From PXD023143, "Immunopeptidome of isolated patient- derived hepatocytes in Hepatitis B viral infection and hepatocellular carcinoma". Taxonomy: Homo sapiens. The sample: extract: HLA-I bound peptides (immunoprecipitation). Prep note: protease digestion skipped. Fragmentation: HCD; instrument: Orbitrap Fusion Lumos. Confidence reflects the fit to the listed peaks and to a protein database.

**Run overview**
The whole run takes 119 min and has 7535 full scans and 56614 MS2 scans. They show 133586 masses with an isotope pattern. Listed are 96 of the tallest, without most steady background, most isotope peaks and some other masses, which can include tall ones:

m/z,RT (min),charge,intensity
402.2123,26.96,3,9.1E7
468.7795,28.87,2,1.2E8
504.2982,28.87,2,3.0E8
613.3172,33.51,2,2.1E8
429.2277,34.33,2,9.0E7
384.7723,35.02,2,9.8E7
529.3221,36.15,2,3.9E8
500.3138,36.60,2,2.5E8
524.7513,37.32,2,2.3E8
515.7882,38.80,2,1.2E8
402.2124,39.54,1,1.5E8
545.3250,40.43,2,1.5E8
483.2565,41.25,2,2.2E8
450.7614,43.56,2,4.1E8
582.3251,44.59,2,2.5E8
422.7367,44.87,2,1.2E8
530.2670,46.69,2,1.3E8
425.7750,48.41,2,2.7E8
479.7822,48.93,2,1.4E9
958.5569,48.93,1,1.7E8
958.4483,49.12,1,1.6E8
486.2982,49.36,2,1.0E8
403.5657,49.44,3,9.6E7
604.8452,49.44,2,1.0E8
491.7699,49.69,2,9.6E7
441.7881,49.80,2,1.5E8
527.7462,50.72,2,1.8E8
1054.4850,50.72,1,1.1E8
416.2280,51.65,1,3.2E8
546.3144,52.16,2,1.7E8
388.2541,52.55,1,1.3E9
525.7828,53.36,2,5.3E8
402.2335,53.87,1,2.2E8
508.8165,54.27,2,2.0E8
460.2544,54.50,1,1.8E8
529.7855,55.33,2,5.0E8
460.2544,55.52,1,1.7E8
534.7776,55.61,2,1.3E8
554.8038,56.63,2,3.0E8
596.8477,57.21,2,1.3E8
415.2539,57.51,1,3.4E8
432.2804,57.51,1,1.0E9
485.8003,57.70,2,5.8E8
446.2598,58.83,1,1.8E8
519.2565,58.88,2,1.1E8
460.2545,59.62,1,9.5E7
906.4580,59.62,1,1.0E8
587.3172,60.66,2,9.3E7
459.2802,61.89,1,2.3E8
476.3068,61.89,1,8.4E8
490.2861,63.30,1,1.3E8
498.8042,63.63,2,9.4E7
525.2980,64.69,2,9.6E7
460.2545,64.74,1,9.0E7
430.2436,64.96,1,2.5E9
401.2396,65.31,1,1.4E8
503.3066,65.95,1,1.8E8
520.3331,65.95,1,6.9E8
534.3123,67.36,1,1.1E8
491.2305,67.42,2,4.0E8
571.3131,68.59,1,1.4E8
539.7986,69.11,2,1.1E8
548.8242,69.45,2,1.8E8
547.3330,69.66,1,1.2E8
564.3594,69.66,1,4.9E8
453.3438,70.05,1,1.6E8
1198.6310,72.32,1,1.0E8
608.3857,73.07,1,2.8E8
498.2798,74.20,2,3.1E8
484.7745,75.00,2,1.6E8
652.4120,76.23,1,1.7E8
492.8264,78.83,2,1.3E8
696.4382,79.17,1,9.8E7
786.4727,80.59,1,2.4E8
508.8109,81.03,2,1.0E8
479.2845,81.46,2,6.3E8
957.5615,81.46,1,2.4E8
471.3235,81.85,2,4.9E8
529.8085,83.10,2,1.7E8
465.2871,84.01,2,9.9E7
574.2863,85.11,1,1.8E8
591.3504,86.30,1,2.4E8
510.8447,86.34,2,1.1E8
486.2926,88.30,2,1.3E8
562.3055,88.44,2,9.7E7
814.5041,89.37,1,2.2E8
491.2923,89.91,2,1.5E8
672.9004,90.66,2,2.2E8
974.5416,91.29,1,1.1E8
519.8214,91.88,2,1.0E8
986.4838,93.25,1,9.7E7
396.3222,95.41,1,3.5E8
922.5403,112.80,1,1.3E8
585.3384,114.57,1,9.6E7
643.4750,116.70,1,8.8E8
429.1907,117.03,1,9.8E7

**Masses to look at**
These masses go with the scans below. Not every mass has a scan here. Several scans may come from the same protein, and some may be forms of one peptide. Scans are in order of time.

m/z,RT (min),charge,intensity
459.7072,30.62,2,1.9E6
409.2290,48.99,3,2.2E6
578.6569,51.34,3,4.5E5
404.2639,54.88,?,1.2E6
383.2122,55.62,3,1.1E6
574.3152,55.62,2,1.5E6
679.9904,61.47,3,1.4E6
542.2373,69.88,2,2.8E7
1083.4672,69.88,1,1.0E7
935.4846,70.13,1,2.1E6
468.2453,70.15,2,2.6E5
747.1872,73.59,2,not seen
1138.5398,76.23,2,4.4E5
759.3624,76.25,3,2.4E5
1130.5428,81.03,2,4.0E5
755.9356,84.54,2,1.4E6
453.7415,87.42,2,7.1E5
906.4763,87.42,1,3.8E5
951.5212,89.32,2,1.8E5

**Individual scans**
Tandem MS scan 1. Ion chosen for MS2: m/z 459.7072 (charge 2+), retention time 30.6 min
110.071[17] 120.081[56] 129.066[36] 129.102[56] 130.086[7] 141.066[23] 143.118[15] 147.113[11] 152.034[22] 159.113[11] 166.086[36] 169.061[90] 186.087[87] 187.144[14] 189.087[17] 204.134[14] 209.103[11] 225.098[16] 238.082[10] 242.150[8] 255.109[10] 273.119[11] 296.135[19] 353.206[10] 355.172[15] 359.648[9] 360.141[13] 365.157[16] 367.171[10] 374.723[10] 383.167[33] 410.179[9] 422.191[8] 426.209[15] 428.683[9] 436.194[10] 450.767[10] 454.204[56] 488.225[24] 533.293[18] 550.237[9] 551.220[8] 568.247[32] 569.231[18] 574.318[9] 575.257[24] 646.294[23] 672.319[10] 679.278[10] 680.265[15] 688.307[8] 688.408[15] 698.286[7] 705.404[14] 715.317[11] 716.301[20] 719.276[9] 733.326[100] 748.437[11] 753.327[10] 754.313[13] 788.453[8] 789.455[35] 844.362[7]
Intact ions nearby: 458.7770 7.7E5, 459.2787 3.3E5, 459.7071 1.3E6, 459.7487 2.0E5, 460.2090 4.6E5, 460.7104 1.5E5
Peaks accounted for: 166.086 -> y1, 488.225 -> y4, 575.257 -> y5, 646.294 -> y6, 733.326 -> y7, 186.087 -> b2, 273.119 -> b3, 568.247 -> b6, 753.327 -> b8, 715.317 -> y7-H2O, 716.301 -> y7-NH3, 844.362 -> y8-NH3, 422.191 -> y8-H2O 2+, 169.061 -> b2-NH3, 255.109 -> b3-H2O, 550.237 -> b6-H2O, 551.220 -> b6-NH3, 209.103 -> HA internal, 225.098 -> SH internal, 296.135 -> ASH internal, 367.171 -> ASHA internal, 383.167 -> SASH internal, 410.179 -> SHAN internal, 110.071 -> imm. H, 120.081 -> imm. F
Potential peptides:
1. GQSASHANF (0.99)
From: Solute carrier organic anion transporter family member 1B3 (SLCO1B3, Q9NPD5)

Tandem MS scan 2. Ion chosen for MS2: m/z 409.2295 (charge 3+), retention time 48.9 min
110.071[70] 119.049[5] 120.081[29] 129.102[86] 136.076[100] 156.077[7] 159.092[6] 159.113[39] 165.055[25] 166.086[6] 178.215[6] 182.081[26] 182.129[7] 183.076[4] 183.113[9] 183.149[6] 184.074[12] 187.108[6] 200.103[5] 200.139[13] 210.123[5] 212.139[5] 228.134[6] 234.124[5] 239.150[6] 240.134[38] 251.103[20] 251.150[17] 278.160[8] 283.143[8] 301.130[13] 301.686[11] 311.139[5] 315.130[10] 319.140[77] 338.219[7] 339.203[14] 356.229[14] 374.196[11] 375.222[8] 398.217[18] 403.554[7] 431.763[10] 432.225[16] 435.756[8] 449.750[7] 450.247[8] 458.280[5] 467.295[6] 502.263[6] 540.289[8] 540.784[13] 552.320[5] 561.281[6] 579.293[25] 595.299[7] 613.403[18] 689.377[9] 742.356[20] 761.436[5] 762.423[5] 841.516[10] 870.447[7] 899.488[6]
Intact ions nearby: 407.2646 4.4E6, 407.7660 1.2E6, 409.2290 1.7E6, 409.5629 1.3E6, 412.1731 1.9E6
Peaks accounted for: 182.081 -> y1, 319.140 -> y2, 432.225 -> y3, 579.293 -> y4, 742.356 -> y5, 870.447 -> y6, 356.229 -> b3, 301.130 -> y2-H2O, 561.281 -> y4-H2O, 540.784 -> y8-NH3 2+, 239.150 -> b2-H2O, 240.134 -> b2-NH3, 120.081 -> b2-H2O 2+, 338.219 -> b3-H2O, 339.203 -> b3-NH3, 467.295 -> b4-NH3, 403.554 -> precursor-NH3 3+, 200.139 -> QV-CO internal, 228.134 -> QV internal, 251.150 -> IH internal, 283.143 -> YF-CO internal, 311.139 -> YF internal, 398.217 -> FIH internal, 552.320 -> KYFI internal, 110.071 -> imm. H, 136.076 -> imm. Y
Potential peptides:
1. KQVKYFIHY (0.99)
From: Mortality factor 4-like protein 1 (MORF4L1, Q9UBU8)

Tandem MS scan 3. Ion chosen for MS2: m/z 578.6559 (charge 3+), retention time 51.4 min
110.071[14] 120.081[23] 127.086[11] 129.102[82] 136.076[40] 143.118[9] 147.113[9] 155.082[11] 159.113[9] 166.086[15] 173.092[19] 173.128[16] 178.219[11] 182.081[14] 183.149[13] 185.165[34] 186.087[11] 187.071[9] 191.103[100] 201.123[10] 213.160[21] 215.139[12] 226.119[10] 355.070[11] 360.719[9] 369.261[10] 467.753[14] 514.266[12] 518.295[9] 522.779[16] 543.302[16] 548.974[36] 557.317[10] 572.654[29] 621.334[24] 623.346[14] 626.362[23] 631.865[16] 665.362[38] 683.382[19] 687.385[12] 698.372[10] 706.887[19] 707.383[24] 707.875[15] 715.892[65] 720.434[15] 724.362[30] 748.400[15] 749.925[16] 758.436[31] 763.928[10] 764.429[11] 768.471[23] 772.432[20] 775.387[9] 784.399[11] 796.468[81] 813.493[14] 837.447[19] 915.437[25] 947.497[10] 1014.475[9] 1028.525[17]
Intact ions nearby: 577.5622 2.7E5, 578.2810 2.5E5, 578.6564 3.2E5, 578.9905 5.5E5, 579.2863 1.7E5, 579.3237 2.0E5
Peaks accounted for: 191.103 -> y2, 213.160 -> b2, 369.261 -> b3, 626.362 -> b5, 683.382 -> b6, 796.468 -> b7, 623.346 -> b11 2+, 687.385 -> b12 2+, 715.892 -> b13 2+, 772.432 -> b14 2+, 173.092 -> y2-H2O, 706.887 -> b13-H2O 2+, 707.383 -> b13-NH3 2+, 185.165 -> a2, 768.471 -> a7, 572.654 -> precursor-H2O 3+, 186.087 -> QG internal, 215.139 -> LT internal, 136.076 -> imm. Y
Potential peptides:
1. IVREQGLKGTYQGLTA (0.99)
From: Tricarboxylate transport protein, mitochondrial (SLC25A1, P53007)

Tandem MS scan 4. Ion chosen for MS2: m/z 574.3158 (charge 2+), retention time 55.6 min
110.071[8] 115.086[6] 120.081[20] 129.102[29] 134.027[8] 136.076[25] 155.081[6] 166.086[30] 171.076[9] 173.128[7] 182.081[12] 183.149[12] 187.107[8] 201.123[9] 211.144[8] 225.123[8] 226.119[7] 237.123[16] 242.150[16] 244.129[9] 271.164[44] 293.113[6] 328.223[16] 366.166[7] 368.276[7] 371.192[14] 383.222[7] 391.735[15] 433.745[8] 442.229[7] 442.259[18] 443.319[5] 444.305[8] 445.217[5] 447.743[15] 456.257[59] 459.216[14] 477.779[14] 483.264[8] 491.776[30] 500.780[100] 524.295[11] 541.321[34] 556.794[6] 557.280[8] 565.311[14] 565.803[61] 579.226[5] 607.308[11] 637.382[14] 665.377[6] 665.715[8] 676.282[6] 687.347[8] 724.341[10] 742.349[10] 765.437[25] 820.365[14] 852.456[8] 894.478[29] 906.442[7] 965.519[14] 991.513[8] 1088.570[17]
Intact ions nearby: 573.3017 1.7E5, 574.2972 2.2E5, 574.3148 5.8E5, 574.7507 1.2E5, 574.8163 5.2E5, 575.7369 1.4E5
Peaks accounted for: 166.086 -> y1, 237.123 -> y2, 366.166 -> y3, 607.308 -> y5, 991.513 -> y8, 541.321 -> b4, 271.164 -> b4 2+, 391.735 -> b6 2+, 456.257 -> b7 2+, 491.776 -> b8 2+, 524.295 -> b4-NH3, 637.382 -> b5-NH3, 765.437 -> b6-NH3, 383.222 -> b6-NH3 2+, 894.478 -> b7-NH3, 447.743 -> b7-NH3 2+, 965.519 -> b8-NH3, 483.264 -> b8-NH3 2+, 565.311 -> precursor-H2O 2+, 565.803 -> precursor-NH3 2+, 242.150 -> LQ internal, 371.192 -> LQE internal, 442.229 -> LQEA internal, 120.081 -> imm. F
Potential peptides:
1. RLRDLQEAF (0.99)
From: Charged multivesicular body protein 7 (CHMP7, Q8WUX9)

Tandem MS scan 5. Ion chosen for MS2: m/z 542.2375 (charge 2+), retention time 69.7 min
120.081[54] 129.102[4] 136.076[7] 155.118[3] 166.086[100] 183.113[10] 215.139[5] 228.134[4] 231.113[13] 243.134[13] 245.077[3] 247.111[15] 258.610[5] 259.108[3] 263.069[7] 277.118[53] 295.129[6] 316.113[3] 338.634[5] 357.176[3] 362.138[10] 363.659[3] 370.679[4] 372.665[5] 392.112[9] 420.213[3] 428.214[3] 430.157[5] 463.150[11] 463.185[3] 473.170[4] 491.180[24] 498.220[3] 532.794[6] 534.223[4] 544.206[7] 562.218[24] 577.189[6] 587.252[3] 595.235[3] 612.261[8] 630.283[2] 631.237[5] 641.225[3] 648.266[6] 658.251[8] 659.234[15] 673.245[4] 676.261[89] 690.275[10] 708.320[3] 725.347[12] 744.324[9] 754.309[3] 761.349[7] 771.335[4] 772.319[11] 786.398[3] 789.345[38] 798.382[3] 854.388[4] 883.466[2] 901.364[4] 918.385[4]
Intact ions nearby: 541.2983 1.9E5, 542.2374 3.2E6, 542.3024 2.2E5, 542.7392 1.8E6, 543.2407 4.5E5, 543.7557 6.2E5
Peaks accounted for: 166.086 -> y1, 295.129 -> y2, 247.111 -> b2, 362.138 -> b3, 491.180 -> b4, 562.218 -> b5, 676.261 -> b6, 789.345 -> b7, 918.385 -> b8, 277.118 -> y2-H2O, 183.113 -> b2-CH4SO, 473.170 -> b4-H2O, 498.220 -> b5-CH4SO, 544.206 -> b5-H2O, 612.261 -> b6-CH4SO, 658.251 -> b6-H2O, 659.234 -> b6-NH3, 725.347 -> b7-CH4SO, 771.335 -> b7-H2O, 772.319 -> b7-NH3, 854.388 -> b8-CH4SO, 901.364 -> b8-NH3, 463.185 -> a4, 534.223 -> a5, 648.266 -> a6, 761.349 -> a7, 215.139 -> LE-CO internal, 228.134 -> NL internal, 243.134 -> LE internal, 245.077 -> DE internal, 263.069 -> M[+15.9949]D internal, 316.113 -> DEA internal, 357.176 -> NLE internal, 392.112 -> M[+15.9949]DE internal, 428.214 -> EANL internal, 430.157 -> DEAN internal, 463.150 -> M[+15.9949]DEA internal, 120.081 -> imm. F
Potential peptides:
1. VM[+15.9949]DEANLEF (0.99)
From: Solute carrier organic anion transporter family member 1B3 (SLCO1B3, Q9NPD5) (or a close relative)

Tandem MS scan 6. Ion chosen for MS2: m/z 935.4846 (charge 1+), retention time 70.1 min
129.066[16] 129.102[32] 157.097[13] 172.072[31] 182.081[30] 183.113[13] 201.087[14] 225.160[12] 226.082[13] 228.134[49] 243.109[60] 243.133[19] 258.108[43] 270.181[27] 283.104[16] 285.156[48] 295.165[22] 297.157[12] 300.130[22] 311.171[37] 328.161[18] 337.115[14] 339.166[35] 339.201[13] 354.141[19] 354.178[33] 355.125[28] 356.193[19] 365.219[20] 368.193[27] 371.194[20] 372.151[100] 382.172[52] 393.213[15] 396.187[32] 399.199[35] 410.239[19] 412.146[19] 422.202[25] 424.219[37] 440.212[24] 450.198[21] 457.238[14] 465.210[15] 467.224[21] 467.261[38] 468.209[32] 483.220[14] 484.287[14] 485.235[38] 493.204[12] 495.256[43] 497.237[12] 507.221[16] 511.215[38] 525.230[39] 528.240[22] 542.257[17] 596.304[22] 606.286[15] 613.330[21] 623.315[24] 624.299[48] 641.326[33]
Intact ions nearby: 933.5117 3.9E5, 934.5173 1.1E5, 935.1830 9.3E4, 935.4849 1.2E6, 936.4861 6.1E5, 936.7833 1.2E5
Peaks accounted for: 182.081 -> y1, 295.165 -> y2, 157.097 -> b2, 270.181 -> b3, 641.326 -> b7, 424.219 -> b5-NH3, 495.256 -> b6-NH3, 623.315 -> b7-H2O, 624.299 -> b7-NH3, 129.102 -> a2, 613.330 -> a7
Potential peptides:
1. GVINGAELY (0.85)
2. VNNLAEIY (0.10)
Another sequence also explains some of the peaks.
From: SWI/SNF-related matrix-associated actin-dependent regulator of chromatin subfamily A member 2 (SMARCA2, P51531)

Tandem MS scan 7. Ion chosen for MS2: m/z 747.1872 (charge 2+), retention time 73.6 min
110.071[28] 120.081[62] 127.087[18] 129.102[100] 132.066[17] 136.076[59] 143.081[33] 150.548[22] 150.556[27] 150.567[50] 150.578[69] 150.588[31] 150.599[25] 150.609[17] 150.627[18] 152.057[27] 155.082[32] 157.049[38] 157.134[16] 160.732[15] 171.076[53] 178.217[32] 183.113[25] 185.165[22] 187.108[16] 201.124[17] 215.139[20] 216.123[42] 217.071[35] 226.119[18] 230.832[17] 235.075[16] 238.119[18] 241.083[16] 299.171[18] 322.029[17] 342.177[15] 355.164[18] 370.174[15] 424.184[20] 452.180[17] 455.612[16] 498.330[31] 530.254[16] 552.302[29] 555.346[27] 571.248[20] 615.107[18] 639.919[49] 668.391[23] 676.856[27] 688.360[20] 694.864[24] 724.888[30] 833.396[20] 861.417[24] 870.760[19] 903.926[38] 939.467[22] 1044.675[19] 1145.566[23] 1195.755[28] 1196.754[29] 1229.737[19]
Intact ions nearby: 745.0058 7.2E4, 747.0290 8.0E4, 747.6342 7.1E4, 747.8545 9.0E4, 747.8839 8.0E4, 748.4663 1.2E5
Peaks accounted for: none made
Potential peptides: not identified

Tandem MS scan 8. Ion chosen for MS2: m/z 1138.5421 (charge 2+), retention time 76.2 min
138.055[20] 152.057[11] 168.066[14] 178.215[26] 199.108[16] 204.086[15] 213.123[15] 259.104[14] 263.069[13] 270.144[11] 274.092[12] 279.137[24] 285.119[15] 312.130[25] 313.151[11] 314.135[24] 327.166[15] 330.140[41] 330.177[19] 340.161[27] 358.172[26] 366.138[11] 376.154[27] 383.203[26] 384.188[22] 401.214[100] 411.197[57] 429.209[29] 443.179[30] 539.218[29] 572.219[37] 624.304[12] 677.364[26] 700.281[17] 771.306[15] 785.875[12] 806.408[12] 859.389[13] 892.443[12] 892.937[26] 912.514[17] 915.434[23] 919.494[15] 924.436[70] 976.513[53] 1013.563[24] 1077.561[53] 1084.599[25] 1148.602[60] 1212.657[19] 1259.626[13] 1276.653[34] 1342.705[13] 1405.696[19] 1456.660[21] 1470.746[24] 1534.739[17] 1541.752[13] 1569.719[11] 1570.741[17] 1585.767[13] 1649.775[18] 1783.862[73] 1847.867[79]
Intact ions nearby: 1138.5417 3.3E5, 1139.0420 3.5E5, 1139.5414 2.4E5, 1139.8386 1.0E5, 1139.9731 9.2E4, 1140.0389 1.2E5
Peaks accounted for: 279.137 -> y2, 677.364 -> y5, 806.408 -> y6, 919.494 -> y7, 976.513 -> y8, 1077.561 -> y9, 1148.602 -> y10, 1276.653 -> y11, 1405.696 -> y12, 1534.739 -> y13, 1649.775 -> y14, 1847.867 -> y16, 924.436 -> y16 2+, 330.140 -> b5, 429.209 -> b6, 912.514 -> y8-CH4SO, 1013.563 -> y9-CH4SO, 1084.599 -> y10-CH4SO, 1212.657 -> y11-CH4SO, 1259.626 -> y11-NH3, 1470.746 -> y13-CH4SO, 1585.767 -> y14-CH4SO, 1783.862 -> y16-CH4SO, 892.443 -> y16-CH4SO 2+, 915.434 -> y16-H2O 2+, 312.130 -> b5-H2O, 411.197 -> b6-H2O, 401.214 -> a6, 199.108 -> PT internal, 259.104 -> SGGG internal, 314.135 -> PTD internal, 358.172 -> QATG internal, 443.179 -> PTDE internal, 572.219 -> PTDEE internal, 700.281 -> PTDEEQ internal
Potential peptides:
1. ASGGGVPTDEEQATGLEREIM[+15.9949]L (0.99)
From: Cytochrome c oxidase subunit 5B, mitochondrial (COX5B, P10606)

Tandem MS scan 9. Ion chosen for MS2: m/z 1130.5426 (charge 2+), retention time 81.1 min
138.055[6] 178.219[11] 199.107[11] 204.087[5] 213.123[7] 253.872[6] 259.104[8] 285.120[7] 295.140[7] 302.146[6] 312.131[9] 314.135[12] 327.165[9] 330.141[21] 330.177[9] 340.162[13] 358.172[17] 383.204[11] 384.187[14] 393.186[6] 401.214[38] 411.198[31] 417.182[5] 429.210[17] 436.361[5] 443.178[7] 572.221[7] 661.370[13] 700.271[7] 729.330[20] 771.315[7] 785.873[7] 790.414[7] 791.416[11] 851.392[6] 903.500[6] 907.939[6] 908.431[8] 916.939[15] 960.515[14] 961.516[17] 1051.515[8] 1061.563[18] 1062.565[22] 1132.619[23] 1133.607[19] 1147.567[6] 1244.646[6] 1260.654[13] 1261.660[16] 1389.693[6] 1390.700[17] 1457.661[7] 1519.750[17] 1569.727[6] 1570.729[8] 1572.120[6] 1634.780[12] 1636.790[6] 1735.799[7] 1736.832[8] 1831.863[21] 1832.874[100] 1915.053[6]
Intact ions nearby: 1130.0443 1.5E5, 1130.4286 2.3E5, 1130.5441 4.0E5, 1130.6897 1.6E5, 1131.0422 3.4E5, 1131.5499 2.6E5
Against scan 8, the neutral mass is about 16.00 Da lighter. The peaks in common include that scan's b5 and b6. Moved by the same mass: scan 8's y5 to 661.370, y6 to 790.414, y7 to 903.500, y8 to 960.515, y9 to 1061.563.
Peaks accounted for: 661.370 -> y5, 790.414 -> y6, 903.500 -> y7, 960.515 -> y8, 1061.563 -> y9, 1132.619 -> y10, 1260.654 -> y11, 1389.693 -> y12, 1831.863 -> y16, 1051.515 -> y20 2+, 330.141 -> b5, 429.210 -> b6, 907.939 -> y16-NH3 2+, 312.131 -> b5-H2O, 411.198 -> b6-H2O, 302.146 -> a5, 401.214 -> a6, 259.104 -> SGGG internal, 314.135 -> PTD internal, 358.172 -> QATG internal, 443.178 -> PTDE internal, 572.221 -> PTDEE internal, 1062.565 -> y9 iso1, 1261.660 -> y11 iso1
Potential peptides:
1. ASGGGVPTDEEQATGLEREIML (0.99)
From: Cytochrome c oxidase subunit 5B, mitochondrial (COX5B, P10606)

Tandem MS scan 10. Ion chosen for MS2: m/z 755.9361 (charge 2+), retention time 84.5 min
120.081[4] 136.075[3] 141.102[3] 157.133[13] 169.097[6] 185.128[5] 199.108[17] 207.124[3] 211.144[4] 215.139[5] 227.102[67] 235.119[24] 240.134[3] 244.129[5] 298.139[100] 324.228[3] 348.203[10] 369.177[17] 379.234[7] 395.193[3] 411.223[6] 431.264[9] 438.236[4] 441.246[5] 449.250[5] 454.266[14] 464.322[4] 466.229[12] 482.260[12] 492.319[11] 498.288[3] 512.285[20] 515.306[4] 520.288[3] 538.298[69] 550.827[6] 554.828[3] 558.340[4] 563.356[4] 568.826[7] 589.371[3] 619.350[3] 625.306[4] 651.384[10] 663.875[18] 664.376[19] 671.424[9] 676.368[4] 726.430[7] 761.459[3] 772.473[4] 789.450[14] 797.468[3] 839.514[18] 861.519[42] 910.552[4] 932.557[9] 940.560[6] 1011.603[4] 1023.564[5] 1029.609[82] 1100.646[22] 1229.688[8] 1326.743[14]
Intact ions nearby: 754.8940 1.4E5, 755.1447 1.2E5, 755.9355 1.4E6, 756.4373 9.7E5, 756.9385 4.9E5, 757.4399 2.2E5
Peaks accounted for: 441.246 -> y4, 538.298 -> y5, 651.384 -> y6, 861.519 -> y8, 431.264 -> y8 2+, 932.557 -> y9, 1029.609 -> y10, 515.306 -> y10 2+, 1100.646 -> y11, 550.827 -> y11 2+, 1229.688 -> y12, 1326.743 -> y13, 663.875 -> y13 2+, 185.128 -> b2, 411.223 -> b4, 482.260 -> b5, 520.288 -> y5-H2O, 1011.603 -> y10-H2O, 157.133 -> a2, 454.266 -> a5, 141.102 -> AP-CO internal, 169.097 -> AP internal, 199.108 -> PE-CO internal, 207.124 -> PH-CO internal, 211.144 -> LP internal, 215.139 -> IT internal, 227.102 -> PE internal, 235.119 -> PH internal, 240.134 -> APA internal, 298.139 -> PEA internal, 324.228 -> PLL internal, 348.203 -> LPH internal, 369.177 -> EAPA internal, 379.234 -> PAPL internal, 395.193 -> PEAP internal, 449.250 -> PHIT internal, 466.229 -> PEAPA internal, 492.319 -> PAPLL internal, 558.340 -> PLLPH internal, 589.371 -> PAPLLP internal, 671.424 -> PLLPHI internal, 664.376 -> y13 2+ iso1
Potential peptides:
1. ALPEAPAPLLPHITA (0.99)
From: Bcl-2-like protein 13 (BCL2L13, Q9BXK5)

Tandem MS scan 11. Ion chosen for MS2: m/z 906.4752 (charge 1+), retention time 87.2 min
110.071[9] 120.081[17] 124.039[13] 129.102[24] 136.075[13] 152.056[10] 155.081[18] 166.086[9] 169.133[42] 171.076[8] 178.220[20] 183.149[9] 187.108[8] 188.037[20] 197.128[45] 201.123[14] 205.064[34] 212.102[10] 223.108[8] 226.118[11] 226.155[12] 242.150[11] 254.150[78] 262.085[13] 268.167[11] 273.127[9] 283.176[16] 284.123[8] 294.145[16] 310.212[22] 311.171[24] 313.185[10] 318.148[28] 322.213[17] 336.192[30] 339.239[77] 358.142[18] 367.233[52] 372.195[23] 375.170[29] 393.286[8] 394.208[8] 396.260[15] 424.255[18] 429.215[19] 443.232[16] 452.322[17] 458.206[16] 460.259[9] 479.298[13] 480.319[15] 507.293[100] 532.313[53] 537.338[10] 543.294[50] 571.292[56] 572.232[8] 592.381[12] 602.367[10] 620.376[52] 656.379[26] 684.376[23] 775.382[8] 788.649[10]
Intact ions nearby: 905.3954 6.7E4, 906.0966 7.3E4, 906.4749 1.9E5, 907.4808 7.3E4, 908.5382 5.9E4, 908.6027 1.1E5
Peaks accounted for: 166.086 -> y1, 223.108 -> y2, 336.192 -> y3, 532.313 -> y5, 205.064 -> b2, 318.148 -> b3, 375.170 -> b4, 571.292 -> b6, 684.376 -> b7, 254.150 -> b3-CH4SO, 311.171 -> b4-CH4SO, 507.293 -> b6-CH4SO, 620.376 -> b7-CH4SO, 543.294 -> a6, 656.379 -> a7, 268.167 -> IGP internal, 310.212 -> PVI internal, 367.233 -> IGPV internal, 120.081 -> imm. F
Potential peptides:
1. GM[+15.9949]IGPVIGF (0.99)
From: Solute carrier organic anion transporter family member 1B3 (SLCO1B3, Q9NPD5)

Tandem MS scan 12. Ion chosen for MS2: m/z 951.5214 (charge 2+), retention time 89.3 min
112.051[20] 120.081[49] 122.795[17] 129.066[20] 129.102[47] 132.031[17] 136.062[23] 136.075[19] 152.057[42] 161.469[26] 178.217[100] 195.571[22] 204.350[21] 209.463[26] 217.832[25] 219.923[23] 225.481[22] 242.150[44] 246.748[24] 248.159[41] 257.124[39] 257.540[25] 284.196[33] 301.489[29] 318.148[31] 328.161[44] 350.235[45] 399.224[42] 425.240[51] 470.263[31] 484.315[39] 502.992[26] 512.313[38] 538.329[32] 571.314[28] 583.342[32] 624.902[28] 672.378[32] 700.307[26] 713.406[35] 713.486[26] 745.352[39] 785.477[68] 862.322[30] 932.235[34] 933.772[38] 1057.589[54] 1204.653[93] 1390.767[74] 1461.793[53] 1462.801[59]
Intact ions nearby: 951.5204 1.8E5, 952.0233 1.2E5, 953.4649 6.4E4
Peaks accounted for: 248.159 -> y2, 785.477 -> y7, 1057.589 -> y10, 1204.653 -> y11, 1390.767 -> y13, 1461.793 -> y14, 129.066 -> b2, 242.150 -> b3, 425.240 -> PLDV internal, 120.081 -> imm. F, 1462.801 -> y14 iso1
Potential peptides:
1. GAIAGAASVFGNTPLDVIKT (0.90)
From: Tricarboxylate transport protein, mitochondrial (SLC25A1, P53007)

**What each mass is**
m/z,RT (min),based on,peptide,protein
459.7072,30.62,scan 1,GQSASHANF,SLCO1B3
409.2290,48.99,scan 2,KQVKYFIHY,MORF4L1
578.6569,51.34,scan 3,IVREQGLKGTYQGLTA,SLC25A1
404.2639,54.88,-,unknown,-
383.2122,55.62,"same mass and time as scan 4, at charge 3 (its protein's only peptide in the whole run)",RLRDLQEAF,CHMP7 (rests on one peptide)
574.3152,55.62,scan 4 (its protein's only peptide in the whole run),RLRDLQEAF,CHMP7 (rests on one peptide)
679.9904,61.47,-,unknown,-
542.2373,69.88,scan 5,VM[+15.9949]DEANLEF,SLCO1B3 (or a close relative)
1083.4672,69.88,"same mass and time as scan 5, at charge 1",VM[+15.9949]DEANLEF,SLCO1B3 (or a close relative)
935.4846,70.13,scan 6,GVINGAELY,SMARCA2
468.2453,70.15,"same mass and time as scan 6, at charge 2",GVINGAELY,SMARCA2
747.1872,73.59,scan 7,unknown,-
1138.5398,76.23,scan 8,ASGGGVPTDEEQATGLEREIM[+15.9949]L,COX5B
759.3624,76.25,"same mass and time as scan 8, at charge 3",ASGGGVPTDEEQATGLEREIM[+15.9949]L,COX5B
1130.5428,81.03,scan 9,ASGGGVPTDEEQATGLEREIML,COX5B
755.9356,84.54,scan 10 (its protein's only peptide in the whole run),ALPEAPAPLLPHITA,BCL2L13 (rests on one peptide)
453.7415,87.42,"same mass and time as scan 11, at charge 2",GM[+15.9949]IGPVIGF,SLCO1B3
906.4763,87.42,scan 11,GM[+15.9949]IGPVIGF,SLCO1B3
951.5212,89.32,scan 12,GAIAGAASVFGNTPLDVIKT,SLC25A1

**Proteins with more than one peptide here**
- Scans 1, 5 and 11: 3 peptides of Solute carrier organic anion transporter family member 1B3 (SLCO1B3, Q9NPD5). These scans cover residues 216-224, 368-376 and 665-673 of its 702 residues. 1 of the peptides could also come from a close relative.
- Scans 3 and 12: 2 peptides of Tricarboxylate transport protein, mitochondrial (SLC25A1, P53007). These scans cover residues 171-186 and 227-246 of its 311 residues.